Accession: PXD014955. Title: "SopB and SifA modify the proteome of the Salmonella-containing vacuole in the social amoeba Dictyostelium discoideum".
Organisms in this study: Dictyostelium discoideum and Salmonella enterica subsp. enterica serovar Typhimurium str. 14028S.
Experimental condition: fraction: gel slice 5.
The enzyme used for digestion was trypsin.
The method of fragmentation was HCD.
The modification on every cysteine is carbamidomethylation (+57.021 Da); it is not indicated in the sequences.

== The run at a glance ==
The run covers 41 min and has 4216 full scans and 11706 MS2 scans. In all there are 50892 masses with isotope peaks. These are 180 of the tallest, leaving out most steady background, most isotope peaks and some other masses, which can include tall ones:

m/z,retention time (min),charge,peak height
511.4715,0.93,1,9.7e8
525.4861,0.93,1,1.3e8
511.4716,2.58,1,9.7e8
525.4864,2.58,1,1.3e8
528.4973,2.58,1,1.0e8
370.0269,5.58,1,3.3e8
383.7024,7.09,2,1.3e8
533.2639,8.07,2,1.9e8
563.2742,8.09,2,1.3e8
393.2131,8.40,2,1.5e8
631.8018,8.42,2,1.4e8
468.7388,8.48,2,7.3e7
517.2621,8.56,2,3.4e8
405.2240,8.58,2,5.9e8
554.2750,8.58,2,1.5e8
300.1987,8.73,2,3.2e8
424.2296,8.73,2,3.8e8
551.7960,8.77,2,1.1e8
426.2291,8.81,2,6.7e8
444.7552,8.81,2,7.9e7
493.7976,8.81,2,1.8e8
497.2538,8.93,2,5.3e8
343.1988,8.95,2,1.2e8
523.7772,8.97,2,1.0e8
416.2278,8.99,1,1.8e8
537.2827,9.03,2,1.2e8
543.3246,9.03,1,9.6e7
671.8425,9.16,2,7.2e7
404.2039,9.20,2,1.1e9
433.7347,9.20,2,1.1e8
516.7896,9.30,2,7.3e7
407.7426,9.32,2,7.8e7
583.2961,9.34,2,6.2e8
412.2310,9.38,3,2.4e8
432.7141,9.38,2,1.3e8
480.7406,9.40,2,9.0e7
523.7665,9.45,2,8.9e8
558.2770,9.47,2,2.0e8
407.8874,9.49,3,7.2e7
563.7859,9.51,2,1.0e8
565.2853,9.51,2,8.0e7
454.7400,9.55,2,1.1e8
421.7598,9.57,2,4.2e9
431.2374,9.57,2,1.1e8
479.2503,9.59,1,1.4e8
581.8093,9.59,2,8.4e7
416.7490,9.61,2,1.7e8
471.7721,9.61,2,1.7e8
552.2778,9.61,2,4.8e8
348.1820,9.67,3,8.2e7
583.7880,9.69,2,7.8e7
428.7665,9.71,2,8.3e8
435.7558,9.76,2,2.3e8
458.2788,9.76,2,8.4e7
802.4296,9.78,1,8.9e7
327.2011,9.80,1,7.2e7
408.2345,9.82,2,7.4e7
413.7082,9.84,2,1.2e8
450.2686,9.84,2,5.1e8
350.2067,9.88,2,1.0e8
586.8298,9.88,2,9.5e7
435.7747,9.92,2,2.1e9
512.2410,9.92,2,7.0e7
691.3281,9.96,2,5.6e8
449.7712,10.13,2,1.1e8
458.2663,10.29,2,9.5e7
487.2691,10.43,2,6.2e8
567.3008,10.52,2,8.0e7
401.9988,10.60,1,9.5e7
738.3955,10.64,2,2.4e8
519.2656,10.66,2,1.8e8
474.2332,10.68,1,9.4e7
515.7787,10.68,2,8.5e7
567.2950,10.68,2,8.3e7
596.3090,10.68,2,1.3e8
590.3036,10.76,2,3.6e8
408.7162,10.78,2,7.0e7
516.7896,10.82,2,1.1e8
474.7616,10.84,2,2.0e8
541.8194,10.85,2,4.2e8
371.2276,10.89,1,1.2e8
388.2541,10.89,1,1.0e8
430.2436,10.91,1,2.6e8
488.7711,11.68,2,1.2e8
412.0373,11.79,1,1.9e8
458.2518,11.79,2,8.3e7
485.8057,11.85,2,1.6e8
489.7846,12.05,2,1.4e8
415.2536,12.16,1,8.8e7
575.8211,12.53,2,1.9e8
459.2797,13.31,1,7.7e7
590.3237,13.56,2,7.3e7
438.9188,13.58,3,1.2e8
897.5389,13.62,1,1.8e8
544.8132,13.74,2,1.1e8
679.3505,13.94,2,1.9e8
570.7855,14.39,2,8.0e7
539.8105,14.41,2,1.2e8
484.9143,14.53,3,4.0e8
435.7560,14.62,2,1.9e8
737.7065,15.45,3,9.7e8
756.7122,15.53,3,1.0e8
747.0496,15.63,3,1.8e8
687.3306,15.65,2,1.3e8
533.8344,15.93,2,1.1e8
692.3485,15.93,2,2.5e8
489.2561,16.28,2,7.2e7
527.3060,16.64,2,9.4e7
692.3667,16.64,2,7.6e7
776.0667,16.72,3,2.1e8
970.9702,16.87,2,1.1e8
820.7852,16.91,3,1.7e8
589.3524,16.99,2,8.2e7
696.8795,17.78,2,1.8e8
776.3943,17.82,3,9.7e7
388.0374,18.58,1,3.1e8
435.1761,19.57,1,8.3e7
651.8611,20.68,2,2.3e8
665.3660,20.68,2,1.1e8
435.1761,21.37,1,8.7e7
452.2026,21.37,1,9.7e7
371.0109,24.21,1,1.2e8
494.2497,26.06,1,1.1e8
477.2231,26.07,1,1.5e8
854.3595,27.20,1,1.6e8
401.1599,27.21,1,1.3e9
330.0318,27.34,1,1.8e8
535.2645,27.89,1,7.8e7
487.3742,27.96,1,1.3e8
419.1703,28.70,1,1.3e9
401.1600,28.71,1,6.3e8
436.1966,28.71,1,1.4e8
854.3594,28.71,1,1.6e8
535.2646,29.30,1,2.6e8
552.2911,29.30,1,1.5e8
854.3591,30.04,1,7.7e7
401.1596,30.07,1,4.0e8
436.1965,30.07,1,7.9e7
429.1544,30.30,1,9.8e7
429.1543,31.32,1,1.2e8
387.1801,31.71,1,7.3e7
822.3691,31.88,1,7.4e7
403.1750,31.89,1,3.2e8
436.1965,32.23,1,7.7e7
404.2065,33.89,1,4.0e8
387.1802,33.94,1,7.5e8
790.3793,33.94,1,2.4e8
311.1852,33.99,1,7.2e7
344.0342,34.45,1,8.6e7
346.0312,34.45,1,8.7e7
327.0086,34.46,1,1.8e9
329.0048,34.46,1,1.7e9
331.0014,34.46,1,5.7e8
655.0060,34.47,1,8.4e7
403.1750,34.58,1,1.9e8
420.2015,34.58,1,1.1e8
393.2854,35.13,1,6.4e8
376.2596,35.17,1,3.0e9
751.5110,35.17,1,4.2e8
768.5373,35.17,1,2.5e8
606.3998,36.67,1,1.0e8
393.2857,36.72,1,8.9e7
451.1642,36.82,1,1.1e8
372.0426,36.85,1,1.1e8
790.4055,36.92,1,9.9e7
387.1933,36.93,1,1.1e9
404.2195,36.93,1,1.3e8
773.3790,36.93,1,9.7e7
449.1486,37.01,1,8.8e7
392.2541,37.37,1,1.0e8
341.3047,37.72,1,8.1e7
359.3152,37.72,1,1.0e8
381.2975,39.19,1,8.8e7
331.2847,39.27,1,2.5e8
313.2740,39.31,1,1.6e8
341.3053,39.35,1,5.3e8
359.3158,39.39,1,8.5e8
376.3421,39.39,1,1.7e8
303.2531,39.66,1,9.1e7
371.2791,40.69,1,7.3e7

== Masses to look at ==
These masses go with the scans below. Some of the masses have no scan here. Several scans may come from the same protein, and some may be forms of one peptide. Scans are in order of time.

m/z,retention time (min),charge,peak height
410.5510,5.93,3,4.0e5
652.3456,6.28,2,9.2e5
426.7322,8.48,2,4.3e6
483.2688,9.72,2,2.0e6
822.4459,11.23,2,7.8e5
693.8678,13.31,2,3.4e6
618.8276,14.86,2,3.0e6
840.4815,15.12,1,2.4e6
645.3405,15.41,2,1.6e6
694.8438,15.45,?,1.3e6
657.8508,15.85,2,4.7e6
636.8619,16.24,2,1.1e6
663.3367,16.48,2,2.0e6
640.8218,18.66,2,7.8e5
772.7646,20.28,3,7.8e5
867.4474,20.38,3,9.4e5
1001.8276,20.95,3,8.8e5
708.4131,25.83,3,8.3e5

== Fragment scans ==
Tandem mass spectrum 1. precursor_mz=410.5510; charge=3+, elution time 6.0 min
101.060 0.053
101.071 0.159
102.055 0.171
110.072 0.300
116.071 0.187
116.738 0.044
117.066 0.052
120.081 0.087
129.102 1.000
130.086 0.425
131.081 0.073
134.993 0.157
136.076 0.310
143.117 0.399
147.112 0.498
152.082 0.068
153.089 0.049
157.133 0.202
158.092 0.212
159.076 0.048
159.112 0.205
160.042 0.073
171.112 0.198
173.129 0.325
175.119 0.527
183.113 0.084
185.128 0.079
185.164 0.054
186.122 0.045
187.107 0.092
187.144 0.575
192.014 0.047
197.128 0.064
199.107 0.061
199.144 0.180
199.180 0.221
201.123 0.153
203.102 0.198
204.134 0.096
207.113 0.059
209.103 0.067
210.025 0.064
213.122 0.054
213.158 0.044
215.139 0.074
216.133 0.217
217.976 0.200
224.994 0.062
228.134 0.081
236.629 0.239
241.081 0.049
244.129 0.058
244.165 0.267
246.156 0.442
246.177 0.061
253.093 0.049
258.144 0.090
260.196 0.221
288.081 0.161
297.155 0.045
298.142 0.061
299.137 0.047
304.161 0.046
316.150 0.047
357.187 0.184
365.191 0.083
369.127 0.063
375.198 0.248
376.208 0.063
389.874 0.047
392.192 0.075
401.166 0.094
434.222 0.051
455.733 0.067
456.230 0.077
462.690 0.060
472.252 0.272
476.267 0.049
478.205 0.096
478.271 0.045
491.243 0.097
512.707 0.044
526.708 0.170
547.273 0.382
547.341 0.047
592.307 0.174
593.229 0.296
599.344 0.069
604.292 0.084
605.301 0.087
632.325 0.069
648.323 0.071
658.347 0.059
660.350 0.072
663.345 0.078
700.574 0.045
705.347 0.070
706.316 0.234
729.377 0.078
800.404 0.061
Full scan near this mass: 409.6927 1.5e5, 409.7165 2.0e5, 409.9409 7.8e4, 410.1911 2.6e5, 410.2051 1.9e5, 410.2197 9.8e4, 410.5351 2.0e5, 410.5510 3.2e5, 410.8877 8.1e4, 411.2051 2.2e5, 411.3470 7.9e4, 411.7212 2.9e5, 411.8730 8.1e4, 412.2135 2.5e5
Peptide candidates:
  TTVQAHNGFVR (moderate)
Assignments: 101.07 Q immonium, 110.07 H immonium, 120.08 F immonium, 158.09 y1-NH3, 175.12 y1, 203.10 b2, 365.19 y6++, 392.19 y7-NH3++, 456.23 y8-NH3++, 478.27 y4, 729.38 y6, 800.40 y7

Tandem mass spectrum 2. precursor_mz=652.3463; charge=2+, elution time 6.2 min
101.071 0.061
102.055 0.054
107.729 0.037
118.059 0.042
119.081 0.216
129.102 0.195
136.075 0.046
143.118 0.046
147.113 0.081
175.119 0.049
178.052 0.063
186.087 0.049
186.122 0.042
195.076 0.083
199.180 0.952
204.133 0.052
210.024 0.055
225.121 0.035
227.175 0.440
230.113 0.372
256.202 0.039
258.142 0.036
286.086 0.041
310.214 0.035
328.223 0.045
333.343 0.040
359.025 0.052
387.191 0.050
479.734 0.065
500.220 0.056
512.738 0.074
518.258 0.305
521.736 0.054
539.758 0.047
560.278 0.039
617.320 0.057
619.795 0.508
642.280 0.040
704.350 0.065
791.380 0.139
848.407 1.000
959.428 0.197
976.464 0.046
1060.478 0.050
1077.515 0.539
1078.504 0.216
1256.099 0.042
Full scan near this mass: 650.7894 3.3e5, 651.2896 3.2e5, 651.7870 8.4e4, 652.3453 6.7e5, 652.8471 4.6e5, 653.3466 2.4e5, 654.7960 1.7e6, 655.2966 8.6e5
Peptide candidates:
  LITQGSSVNQEK (very strong)
Assignments: 101.07 Q immonium, 102.06 E immonium, 129.10 y1-H2O, 147.11 y1, 186.09 internal QG, 199.18 a2, 227.18 b2, 230.11 internal TQ, 258.14 y2-H2O, 310.21 b3-H2O, 328.22 b3, 387.19 y3-NH3, 479.73 y9-H2O++, 518.26 y4, 617.32 y5, 704.35 y6, 791.38 y7, 848.41 y8, 959.43 y9-NH3, 976.46 y9, 1060.48 y10-NH3, 1077.52 y10

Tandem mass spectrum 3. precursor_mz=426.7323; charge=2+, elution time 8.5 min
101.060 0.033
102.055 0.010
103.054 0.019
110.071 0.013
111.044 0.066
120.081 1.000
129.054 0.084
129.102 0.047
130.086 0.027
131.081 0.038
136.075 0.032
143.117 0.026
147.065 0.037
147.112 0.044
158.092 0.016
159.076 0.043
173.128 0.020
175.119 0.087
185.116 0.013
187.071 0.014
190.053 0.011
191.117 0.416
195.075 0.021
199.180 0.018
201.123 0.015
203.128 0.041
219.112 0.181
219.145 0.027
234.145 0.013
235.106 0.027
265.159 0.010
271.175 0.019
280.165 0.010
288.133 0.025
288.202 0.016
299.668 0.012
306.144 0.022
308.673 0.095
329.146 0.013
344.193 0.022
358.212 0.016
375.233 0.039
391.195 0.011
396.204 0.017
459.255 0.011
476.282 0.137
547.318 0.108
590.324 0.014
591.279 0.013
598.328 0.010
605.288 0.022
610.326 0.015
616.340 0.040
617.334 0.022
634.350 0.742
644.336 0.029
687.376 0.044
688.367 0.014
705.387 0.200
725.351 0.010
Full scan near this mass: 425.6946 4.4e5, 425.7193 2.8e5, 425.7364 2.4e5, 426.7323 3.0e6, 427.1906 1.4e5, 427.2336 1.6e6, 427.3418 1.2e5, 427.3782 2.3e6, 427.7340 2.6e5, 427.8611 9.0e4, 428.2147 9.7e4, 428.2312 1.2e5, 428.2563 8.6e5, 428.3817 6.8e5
Peptide candidates:
  FASATSLR (very strong)
Assignments: 120.08 F immonium, 131.08 internal AS-CO, 158.09 y1-NH3, 159.08 internal AS, 173.13 internal SL-CO, 175.12 y1, 191.12 a2, 201.12 internal SL, 219.11 b2, 265.16 y5-H2O++, 271.18 y2-NH3, 288.13 b3-H2O, 288.20 y2, 306.14 b3, 308.67 y6-H2O++, 344.19 y7-H2O++, 358.21 y3-NH3, 375.23 y3, 459.26 y4-NH3, 476.28 y4, 547.32 y5, 616.34 y6-H2O, 634.35 y6, 687.38 y7-H2O, 688.37 y7-NH3, 705.39 y7

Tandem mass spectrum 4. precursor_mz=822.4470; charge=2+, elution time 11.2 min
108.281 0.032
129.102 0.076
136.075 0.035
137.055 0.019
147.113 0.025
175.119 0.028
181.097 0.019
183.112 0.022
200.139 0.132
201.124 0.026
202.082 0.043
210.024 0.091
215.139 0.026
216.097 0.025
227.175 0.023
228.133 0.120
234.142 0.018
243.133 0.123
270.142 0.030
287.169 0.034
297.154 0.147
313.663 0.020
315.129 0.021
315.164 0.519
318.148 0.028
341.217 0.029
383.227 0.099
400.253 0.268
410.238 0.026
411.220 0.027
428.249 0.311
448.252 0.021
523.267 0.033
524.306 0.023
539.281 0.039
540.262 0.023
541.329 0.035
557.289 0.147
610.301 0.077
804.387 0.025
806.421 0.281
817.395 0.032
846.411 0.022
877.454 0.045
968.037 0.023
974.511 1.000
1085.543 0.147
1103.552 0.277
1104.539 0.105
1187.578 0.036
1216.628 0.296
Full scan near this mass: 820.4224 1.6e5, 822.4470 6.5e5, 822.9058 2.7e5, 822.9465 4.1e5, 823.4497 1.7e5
Peptide candidates:
  ISNIIEPAPVSSTTSK (very strong)
Assignments: 129.10 y1-H2O, 147.11 y1, 183.11 b2-H2O, 200.14 internal NI-CO, 201.12 b2, 202.08 internal SN, 215.14 internal IE-CO, 227.18 internal II, 228.13 internal NI, 234.14 y2, 243.13 internal IE, 287.17 a3, 297.15 b3-H2O, 315.16 b3, 341.22 internal NII, 400.25 a4, 410.24 b4-H2O, 411.22 b4-NH3, 428.25 b4, 523.27 y5, 524.31 b5-NH3, 539.28 internal PAPVSS, 541.33 b5, 610.30 y6, 806.42 y8, 877.45 y9, 974.51 y10, 1085.54 y11-H2O, 1103.55 y11, 1216.63 y12

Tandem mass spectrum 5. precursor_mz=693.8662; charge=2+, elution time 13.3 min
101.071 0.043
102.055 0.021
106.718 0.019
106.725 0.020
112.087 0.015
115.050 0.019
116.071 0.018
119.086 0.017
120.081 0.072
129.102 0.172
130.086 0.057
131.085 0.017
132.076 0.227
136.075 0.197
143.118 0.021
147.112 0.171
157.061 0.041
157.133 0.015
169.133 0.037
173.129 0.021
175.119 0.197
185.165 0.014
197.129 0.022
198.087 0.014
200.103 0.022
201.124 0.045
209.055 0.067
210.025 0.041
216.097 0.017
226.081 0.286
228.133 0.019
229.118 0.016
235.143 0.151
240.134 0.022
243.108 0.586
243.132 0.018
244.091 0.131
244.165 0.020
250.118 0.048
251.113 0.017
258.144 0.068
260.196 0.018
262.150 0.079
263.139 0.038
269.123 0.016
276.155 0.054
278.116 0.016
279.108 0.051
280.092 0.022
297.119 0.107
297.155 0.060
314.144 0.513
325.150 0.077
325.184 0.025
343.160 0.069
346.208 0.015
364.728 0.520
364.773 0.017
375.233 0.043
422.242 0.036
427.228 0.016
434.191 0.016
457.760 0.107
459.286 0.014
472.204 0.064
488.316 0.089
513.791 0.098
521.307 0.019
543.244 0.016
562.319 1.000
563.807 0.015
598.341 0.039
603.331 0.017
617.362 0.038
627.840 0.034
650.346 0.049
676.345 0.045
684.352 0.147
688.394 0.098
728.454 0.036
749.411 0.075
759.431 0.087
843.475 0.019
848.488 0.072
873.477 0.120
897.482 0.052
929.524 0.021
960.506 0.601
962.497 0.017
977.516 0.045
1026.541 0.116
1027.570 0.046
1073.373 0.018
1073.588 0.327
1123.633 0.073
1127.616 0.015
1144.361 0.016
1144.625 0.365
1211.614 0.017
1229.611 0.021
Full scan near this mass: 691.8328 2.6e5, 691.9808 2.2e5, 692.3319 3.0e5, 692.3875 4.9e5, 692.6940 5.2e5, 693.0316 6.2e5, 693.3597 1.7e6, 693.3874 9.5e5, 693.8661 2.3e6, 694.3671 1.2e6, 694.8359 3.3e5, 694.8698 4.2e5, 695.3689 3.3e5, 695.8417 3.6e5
Peptide candidates:
  NQAISNAAELISR (strong)
Assignments: 101.07 Q immonium, 102.06 E immonium, 112.09 R-NH3 immonium, 173.13 internal IS-CO, 175.12 y1, 200.10 internal QA, 201.12 internal IS, 226.08 b2-NH3, 243.11 b2, 243.13 internal EL, 262.15 y2, 297.12 b3-NH3, 314.14 b3, 375.23 y3, 427.23 b4, 488.32 y4, 563.81 y11-H2O++, 617.36 y5, 627.84 y12-H2O++, 688.39 y6, 759.43 y7, 873.48 y8, 960.51 y9, 1073.59 y10, 1144.63 y11

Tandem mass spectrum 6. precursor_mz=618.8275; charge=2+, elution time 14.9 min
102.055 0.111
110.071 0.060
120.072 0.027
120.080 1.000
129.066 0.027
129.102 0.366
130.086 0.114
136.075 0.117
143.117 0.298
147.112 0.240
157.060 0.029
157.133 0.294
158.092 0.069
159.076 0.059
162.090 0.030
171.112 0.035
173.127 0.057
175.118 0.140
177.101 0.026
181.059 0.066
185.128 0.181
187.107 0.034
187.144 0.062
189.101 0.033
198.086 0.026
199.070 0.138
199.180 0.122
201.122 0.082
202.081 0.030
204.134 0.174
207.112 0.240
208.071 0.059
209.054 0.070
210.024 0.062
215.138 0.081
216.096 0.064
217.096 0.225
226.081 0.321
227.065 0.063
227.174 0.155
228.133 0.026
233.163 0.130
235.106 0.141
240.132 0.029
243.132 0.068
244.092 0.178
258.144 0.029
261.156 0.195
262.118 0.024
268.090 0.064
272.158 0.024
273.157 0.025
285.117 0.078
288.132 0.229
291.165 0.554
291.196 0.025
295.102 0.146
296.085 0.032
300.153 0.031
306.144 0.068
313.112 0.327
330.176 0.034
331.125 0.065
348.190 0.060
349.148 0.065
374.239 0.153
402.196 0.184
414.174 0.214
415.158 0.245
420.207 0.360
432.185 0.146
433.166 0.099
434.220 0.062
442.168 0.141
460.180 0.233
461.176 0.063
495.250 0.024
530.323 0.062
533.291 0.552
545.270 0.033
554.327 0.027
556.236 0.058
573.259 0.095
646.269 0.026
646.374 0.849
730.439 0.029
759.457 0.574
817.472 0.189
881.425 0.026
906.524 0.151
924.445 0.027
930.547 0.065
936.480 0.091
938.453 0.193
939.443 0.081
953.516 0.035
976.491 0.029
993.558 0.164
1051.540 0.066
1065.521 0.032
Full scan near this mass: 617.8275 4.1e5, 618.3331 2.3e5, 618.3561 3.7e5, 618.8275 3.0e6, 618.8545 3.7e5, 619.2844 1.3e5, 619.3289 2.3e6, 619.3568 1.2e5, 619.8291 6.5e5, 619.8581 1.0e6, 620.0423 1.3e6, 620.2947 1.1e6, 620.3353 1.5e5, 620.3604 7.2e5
Peptide candidates:
  ENSFILLESGK (very strong)
Assignments: 102.06 a1, 120.08 F immonium, 129.10 y1-H2O, 130.09 y1-NH3, 147.11 y1, 187.11 y2-NH3, 199.18 internal IL-CO, 202.08 internal NS, 204.13 y2, 207.11 internal SF-CO, 215.14 internal LE-CO, 216.10 a2, 217.10 internal SF-H2O, 226.08 b2-H2O, 227.07 b2-NH3, 227.17 internal IL, 235.11 internal SF, 243.13 internal LE, 244.09 b2, 258.14 y5-H2O++, 273.16 y3-H2O, 291.17 y3, 313.11 b3-H2O, 331.13 b3, 348.19 internal SFI, 349.15 internal NSF, 374.24 internal FIL, 402.20 y4-H2O, 420.21 y4, 460.18 b4-H2O, 533.29 y5, 573.26 b5-H2O, 646.37 y6, 759.46 y7, 906.52 y8, 993.56 y9

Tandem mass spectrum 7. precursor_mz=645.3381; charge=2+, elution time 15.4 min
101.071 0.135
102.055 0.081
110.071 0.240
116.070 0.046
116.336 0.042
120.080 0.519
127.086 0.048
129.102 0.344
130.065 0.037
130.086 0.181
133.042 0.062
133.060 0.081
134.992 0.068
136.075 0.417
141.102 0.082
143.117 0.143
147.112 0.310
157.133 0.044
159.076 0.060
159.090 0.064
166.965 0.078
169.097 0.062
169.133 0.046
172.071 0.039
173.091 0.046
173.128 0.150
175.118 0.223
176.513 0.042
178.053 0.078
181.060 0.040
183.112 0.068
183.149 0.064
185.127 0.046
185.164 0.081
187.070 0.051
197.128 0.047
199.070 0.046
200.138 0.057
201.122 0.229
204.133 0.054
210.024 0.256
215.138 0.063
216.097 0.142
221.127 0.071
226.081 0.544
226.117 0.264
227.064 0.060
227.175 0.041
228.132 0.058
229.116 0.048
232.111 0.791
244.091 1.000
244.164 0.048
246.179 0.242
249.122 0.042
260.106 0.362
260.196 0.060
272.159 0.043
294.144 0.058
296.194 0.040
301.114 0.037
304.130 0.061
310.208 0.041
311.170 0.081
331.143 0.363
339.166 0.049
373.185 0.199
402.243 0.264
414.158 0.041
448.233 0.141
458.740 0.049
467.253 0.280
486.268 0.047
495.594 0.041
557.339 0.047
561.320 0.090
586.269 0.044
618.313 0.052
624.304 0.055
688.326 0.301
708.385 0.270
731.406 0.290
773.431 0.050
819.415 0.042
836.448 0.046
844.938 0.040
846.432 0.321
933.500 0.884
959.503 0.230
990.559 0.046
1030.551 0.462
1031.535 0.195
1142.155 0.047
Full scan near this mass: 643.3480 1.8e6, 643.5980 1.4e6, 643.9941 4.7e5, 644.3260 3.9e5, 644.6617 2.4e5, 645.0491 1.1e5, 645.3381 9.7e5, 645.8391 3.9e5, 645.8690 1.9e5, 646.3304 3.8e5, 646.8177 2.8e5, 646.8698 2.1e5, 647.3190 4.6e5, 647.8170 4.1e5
Peptide candidates:
  ENIPQFISDVK (very strong)
Assignments: 101.07 Q immonium, 102.06 a1, 120.08 F immonium, 129.10 y1-H2O, 130.09 y1-NH3, 147.11 y1, 216.10 a2, 226.08 b2-H2O, 227.06 b2-NH3, 244.09 b2, 246.18 y2, 272.16 y5-H2O++, 339.17 b3-H2O, 373.19 internal PQF, 448.23 y4, 458.74 y8-NH3++, 467.25 y8++, 486.27 internal IPQF, 561.32 y5, 688.33 internal PQFISD, 708.39 y6, 819.42 y7-NH3, 836.45 y7, 933.50 y8

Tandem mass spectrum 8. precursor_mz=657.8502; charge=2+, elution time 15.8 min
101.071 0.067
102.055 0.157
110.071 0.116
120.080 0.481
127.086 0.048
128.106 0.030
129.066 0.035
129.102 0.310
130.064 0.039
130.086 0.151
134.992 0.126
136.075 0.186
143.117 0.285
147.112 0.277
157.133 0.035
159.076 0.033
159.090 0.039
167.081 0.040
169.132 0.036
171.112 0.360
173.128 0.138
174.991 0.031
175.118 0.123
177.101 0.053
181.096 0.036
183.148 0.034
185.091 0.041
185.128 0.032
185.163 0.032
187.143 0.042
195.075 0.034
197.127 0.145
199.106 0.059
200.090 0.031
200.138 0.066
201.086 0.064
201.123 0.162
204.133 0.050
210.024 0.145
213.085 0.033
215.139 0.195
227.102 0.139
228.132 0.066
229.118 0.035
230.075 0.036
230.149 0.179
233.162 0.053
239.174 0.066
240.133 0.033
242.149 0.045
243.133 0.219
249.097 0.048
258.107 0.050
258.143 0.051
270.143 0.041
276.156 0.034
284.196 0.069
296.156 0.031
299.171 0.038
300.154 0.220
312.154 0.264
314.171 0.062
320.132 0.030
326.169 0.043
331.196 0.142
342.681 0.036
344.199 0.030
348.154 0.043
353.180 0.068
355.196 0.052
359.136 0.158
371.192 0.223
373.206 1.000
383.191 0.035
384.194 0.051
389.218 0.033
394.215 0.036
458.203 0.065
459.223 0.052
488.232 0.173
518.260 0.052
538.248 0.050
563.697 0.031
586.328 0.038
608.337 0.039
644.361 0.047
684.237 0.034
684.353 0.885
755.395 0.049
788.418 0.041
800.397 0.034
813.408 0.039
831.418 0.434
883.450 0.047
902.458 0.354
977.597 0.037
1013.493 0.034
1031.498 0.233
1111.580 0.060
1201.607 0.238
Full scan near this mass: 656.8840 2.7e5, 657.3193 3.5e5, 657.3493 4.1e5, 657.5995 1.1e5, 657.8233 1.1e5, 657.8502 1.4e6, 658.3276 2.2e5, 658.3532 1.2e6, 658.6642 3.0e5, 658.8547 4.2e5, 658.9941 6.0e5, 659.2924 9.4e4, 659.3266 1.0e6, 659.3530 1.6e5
Peptide candidates:
  IGLEAFPVDPEK (very strong)
Assignments: 102.06 E immonium, 120.08 F immonium, 129.10 y1-H2O, 130.09 y1-NH3, 143.12 a2, 147.11 y1, 169.13 internal PV-CO, 171.11 b2, 185.09 internal DP-CO, 197.13 internal PV, 199.11 internal PE-CO, 201.09 internal EA, 213.09 internal DP, 215.14 internal LE-CO, 227.10 internal PE, 243.13 internal LE, 258.14 y2-H2O, 276.16 y2, 284.20 b3, 300.15 internal GLE, 312.15 internal PVD, 314.17 internal LEA, 342.68 y6++, 348.15 internal EAF, 355.20 y3-H2O, 371.19 internal GLEA, 373.21 y3, 459.22 internal FPVD, 488.23 y4, 538.25 internal PVDPE, 684.35 y6, 813.41 y7-H2O, 831.42 y7, 902.46 y8, 1013.49 y9-H2O, 1031.50 y9, 1201.61 y11

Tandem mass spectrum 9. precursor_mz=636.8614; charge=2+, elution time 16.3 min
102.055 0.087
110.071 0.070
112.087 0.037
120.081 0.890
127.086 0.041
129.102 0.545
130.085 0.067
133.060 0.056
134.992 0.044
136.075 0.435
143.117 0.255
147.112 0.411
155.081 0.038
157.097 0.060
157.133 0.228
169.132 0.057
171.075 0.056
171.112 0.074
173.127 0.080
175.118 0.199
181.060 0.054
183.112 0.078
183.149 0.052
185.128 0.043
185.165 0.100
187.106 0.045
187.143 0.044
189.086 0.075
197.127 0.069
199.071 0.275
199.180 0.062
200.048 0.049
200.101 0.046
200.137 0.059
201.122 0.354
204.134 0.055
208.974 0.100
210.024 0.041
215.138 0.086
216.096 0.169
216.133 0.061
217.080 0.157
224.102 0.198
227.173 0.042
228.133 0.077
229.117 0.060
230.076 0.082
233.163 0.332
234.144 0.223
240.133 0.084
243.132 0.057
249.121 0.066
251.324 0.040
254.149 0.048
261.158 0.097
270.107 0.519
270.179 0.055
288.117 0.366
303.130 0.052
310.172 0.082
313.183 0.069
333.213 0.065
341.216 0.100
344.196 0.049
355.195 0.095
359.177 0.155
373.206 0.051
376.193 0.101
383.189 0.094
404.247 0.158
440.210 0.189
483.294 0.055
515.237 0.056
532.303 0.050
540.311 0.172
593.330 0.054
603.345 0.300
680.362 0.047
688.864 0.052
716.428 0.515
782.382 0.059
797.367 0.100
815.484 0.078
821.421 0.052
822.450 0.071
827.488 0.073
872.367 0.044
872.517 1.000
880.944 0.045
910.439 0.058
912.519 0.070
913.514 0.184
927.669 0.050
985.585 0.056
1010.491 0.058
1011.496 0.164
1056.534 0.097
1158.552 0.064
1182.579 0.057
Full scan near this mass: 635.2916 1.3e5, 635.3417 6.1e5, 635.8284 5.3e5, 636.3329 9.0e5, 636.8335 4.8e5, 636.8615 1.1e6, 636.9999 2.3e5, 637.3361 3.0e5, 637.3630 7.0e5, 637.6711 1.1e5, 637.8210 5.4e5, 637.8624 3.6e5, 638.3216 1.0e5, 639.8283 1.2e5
Peptide candidates:
  ESAIGVLAQAVSK (very strong)
Assignments: 102.06 a1, 129.10 y1-H2O, 130.09 y1-NH3, 147.11 y1, 189.09 a2, 199.07 b2-H2O, 216.13 y2-H2O, 217.08 b2, 234.14 y2, 270.11 b3-H2O, 270.18 internal IGV, 288.12 b3, 313.18 internal LAQ, 333.21 y3, 341.22 internal AIGV, 383.19 b4-H2O, 404.25 y4, 440.21 b5-H2O, 532.30 y5, 603.35 y6, 716.43 y7, 815.48 y8, 872.52 y9, 985.59 y10

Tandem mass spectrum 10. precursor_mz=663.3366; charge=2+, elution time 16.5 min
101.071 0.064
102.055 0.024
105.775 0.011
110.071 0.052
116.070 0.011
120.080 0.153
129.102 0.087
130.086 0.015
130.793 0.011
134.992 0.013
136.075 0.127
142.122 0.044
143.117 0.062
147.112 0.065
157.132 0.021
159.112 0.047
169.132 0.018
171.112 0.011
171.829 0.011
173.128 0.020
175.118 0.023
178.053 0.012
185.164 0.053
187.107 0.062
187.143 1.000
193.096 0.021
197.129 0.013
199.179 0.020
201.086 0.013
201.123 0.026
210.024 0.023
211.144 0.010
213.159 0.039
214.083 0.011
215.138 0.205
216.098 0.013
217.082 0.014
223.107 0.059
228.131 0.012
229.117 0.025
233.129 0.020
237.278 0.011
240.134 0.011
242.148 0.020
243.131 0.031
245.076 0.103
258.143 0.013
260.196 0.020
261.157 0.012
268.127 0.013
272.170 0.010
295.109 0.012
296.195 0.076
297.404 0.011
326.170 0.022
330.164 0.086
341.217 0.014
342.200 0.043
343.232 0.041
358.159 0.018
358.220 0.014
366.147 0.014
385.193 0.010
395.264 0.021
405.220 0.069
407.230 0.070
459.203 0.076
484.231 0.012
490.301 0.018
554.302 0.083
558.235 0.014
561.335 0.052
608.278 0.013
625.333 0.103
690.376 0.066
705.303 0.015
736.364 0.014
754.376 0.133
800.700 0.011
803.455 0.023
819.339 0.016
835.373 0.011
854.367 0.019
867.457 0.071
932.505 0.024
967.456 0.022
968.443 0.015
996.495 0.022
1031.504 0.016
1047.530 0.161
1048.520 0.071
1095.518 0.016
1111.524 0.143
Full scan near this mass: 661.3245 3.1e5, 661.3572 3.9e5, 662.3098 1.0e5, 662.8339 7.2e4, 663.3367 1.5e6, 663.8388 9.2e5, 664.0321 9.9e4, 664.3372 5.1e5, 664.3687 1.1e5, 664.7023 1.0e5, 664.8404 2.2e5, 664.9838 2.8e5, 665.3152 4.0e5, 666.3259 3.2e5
Peptide candidates:
  TIDEIEAFM[Oxidation]LK (very strong)
Assignments: 102.06 E immonium, 120.08 F immonium, 129.10 y1-H2O, 130.09 y1-NH3, 147.11 y1, 187.14 a2, 197.13 b2-H2O, 201.09 internal EA, 201.12 internal ID-CO, 215.14 b2, 217.08 internal DE-CO, 229.12 internal ID, 243.13 internal EI, 245.08 internal DE, 260.20 y2, 295.11 internal FM[Oxidation], 330.16 b3, 343.23 y3-CH4SO, 358.16 internal IDE, 366.15 internal AFM[Oxidation], 407.23 y3, 459.20 b4, 490.30 y4-CH4SO, 554.30 y4, 561.34 y5-CH4SO, 625.33 y5, 690.38 y6-CH4SO, 736.36 y6-H2O, 754.38 y6, 867.46 y7, 932.51 y8-CH4SO, 996.50 y8, 1047.53 y9-CH4SO, 1111.52 y9

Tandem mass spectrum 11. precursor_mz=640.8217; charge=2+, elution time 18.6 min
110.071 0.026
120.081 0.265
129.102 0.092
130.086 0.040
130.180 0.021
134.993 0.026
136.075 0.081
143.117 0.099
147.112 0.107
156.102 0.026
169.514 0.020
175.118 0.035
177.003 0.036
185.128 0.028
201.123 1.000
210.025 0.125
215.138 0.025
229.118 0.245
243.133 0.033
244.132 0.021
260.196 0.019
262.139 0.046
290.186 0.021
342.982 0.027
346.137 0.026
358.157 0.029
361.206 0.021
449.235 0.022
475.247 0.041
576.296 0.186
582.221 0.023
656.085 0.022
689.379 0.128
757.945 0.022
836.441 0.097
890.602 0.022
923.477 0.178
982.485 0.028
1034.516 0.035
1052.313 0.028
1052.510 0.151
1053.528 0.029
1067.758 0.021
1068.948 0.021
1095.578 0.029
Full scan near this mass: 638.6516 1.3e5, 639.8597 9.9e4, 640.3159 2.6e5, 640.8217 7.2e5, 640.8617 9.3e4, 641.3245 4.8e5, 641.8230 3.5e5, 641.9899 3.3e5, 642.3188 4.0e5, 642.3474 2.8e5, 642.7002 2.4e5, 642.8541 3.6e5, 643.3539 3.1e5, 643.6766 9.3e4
Peptide candidates:
  DIESFLTNVDK (very strong)
Assignments: 120.08 F immonium, 129.10 y1-H2O, 130.09 y1-NH3, 147.11 y1, 201.12 a2, 215.14 internal LT, 229.12 b2, 243.13 internal IE, 244.13 y2-H2O, 262.14 y2, 358.16 b3, 361.21 y3, 449.24 internal SFLT, 475.25 y4, 576.30 y5, 689.38 y6, 836.44 y7, 923.48 y8, 1034.52 y9-H2O, 1052.51 y9

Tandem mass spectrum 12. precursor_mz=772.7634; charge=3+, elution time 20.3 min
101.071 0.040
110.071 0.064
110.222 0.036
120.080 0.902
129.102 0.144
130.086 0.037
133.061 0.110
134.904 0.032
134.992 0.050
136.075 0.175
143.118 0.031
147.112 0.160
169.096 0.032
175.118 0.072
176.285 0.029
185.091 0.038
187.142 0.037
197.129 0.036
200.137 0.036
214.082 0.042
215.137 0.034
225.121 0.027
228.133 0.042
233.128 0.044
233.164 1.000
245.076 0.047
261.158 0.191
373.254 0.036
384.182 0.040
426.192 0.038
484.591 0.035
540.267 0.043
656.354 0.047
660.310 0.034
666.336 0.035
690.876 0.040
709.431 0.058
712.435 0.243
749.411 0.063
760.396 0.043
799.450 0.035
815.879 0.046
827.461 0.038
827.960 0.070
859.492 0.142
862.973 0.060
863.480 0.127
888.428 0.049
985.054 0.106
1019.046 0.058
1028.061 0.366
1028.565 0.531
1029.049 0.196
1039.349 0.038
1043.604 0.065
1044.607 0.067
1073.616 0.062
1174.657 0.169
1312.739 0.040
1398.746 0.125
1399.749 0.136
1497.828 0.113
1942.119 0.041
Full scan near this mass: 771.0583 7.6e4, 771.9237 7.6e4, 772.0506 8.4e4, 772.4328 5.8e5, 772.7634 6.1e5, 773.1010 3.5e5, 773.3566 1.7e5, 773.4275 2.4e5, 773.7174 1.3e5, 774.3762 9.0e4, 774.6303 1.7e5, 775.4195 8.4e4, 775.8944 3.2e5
Peptide candidates:
  FISGSVAGVVSHTTLFPLEVVR at M+1 (strong)
Assignments: 110.07 H immonium, 120.08 F immonium, 175.12 y1, 187.14 internal TL-CO, 215.14 internal TL, 228.13 internal VAG, 233.16 a2, 261.16 b2, 373.25 y3, 690.88 y12-H2O++, 712.44 y6, 749.41 y13++, 827.46 y15++, 827.96 y15++ isotope, 859.49 y7, 862.97 y16++, 863.48 y16++ isotope, 1019.05 y20-H2O++, 1028.06 y20++, 1028.57 y20++ isotope, 1073.62 y9, 1174.66 y10, 1398.75 y12, 1399.75 y12 isotope, 1497.83 y13

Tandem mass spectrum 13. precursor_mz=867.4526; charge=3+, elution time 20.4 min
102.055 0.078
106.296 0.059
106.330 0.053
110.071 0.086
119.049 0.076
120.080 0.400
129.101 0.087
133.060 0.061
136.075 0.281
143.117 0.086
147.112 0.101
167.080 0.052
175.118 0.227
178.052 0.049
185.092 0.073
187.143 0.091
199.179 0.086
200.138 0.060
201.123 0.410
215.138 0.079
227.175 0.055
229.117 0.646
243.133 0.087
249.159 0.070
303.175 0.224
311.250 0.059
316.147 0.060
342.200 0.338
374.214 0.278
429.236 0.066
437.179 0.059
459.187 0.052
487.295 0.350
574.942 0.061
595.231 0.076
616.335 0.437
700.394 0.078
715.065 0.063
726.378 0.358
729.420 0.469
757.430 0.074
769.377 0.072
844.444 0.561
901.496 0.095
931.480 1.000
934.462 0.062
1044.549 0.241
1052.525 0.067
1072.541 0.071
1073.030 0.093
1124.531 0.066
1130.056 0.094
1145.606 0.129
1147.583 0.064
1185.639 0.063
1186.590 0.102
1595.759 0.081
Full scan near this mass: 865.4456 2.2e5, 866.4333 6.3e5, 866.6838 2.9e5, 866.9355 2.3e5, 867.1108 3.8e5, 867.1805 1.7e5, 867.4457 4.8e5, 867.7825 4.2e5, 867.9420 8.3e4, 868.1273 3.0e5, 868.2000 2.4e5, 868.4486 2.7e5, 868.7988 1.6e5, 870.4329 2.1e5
Peptide candidates:
  VEILSPDHIDSFTTLSDIELAQR at M+1 (strong)
Assignments: 102.06 E immonium, 110.07 H immonium, 120.08 F immonium, 167.08 internal SP-H2O, 175.12 y1, 185.09 internal SP, 187.14 internal TL-CO, 199.18 internal IL-CO, 201.12 a2, 215.14 internal TL, 227.18 internal IL, 229.12 b2, 243.13 internal EI, 303.18 y2, 316.15 internal IDS, 342.20 b3, 374.21 y3, 487.30 y4, 616.34 y5, 729.42 y6, 769.38 b14-H2O++, 844.44 y7, 931.48 y8, 1044.55 y9, 1073.03 y19++, 1145.61 y10

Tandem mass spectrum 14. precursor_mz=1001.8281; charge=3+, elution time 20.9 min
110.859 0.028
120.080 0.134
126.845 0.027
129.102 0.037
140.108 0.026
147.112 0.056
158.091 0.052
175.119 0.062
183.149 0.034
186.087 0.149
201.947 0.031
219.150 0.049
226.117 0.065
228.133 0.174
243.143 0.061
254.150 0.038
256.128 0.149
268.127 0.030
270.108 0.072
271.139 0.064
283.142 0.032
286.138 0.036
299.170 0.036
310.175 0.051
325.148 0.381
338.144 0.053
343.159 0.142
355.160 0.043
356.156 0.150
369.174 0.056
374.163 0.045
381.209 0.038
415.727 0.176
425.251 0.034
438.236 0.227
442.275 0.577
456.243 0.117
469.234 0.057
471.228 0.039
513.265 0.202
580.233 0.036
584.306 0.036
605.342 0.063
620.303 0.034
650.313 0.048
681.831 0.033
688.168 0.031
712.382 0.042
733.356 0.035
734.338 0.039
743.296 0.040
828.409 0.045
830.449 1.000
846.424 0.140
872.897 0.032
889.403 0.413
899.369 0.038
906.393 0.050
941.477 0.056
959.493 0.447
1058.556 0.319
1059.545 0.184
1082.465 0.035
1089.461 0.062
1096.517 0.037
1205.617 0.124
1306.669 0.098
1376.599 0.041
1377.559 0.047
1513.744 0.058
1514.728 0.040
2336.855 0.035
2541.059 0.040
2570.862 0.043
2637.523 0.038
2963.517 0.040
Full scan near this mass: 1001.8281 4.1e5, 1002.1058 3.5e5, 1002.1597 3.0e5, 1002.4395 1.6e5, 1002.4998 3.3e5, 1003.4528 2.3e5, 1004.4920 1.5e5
Peptide candidates:
  NASTIYTILGTNTDSGSTFVEPQYPGLR at M+1 (moderate)
  NASTIYTILGTN[Deamidated]TDSGSTFVEPQYPGLR (very weak)
Assignments (top candidate): 120.08 F immonium, 158.09 a2, 175.12 y1, 186.09 b2, 226.12 internal PQ, 355.16 internal EPQ, 356.16 b4-H2O, 374.16 b4, 415.73 y7++, 425.25 y4-NH3, 442.28 y4, 469.23 b5-H2O, 605.34 y5, 650.31 b6, 733.36 b7-H2O, 734.34 b7-NH3, 830.45 y7, 846.42 b8-H2O, 941.48 y8-H2O, 959.49 y8, 1058.56 y9, 1205.62 y10, 1306.67 y11

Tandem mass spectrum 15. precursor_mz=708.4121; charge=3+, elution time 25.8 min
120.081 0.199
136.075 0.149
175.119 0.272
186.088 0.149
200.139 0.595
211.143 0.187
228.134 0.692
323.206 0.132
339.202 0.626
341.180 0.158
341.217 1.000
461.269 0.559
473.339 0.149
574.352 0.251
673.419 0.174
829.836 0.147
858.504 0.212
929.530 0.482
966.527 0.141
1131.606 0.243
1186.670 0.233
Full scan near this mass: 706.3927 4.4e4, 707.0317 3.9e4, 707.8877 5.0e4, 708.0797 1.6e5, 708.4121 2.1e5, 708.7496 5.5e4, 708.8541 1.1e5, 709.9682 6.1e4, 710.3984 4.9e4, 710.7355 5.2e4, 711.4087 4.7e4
Peptide candidates:
  NLLPLQSGIGSIANAVIGGLSK at M+1 (strong)
Assignments: 186.09 internal AN, 200.14 a2, 211.14 internal LP, 228.13 b2, 323.21 b3-H2O, 339.20 internal PLQ, 341.22 b3, 461.27 y5, 574.35 y6, 673.42 y7, 858.50 y9, 929.53 y10, 1186.67 y13

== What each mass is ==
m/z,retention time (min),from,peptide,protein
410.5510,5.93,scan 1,TTVQAHNGFVR (uncertain),"wdsof1, if the peptide is right"
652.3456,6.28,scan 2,LITQGSSVNQEK,mcfC
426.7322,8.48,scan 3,FASATSLR,ach1
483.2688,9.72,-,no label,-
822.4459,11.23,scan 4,ISNIIEPAPVSSTTSK,DDB_G0267984
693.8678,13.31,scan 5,NQAISNAAELISR,ach1
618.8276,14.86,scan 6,ENSFILLESGK,pepd
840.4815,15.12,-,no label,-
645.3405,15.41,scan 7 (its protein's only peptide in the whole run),ENIPQFISDVK,cshA (rests on one peptide)
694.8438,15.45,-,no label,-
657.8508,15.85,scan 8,IGLEAFPVDPEK,ach1
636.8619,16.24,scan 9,ESAIGVLAQAVSK,DDB_G0267984
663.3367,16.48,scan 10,TIDEIEAFM[Oxidation]LK,pepd
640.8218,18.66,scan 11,DIESFLTNVDK,mcfC
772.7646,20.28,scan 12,FISGSVAGVVSHTTLFPLEVVR at M+1,mcfC
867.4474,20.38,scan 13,VEILSPDHIDSFTTLSDIELAQR at M+1,DDB_G0267984
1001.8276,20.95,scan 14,NASTIYTILGTNTDSGSTFVEPQYPGLR at M+1 (uncertain),pepd
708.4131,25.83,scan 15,NLLPLQSGIGSIANAVIGGLSK at M+1,ach1

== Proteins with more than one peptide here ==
- Scans 2, 11 and 12: 3 peptides of Mitochondrial substrate carrier family protein C (mcfC, B0G159). These scans cover residues 46-56, 282-303 and 402-413 of its 472 residues.
- Scans 3, 5, 8 and 15: 4 peptides of Acetyl-CoA hydrolase (ach1, Q54K91). These scans cover residues 223-234, 280-301, 329-336 and 360-372 of its 532 residues.
- Scans 4, 9 and 13: 3 peptides of Probable carboxypeptidase S-like 2 (DDB_G0267984, Q55FR8). These scans cover residues 57-79, 294-306 and 419-434 of its 519 residues.
- Scans 6, 10 and 14: 3 peptides of Xaa-Pro dipeptidase (pepd, Q55E60). These scans cover residues 63-73, 162-189 and 491-501 of its 501 residues.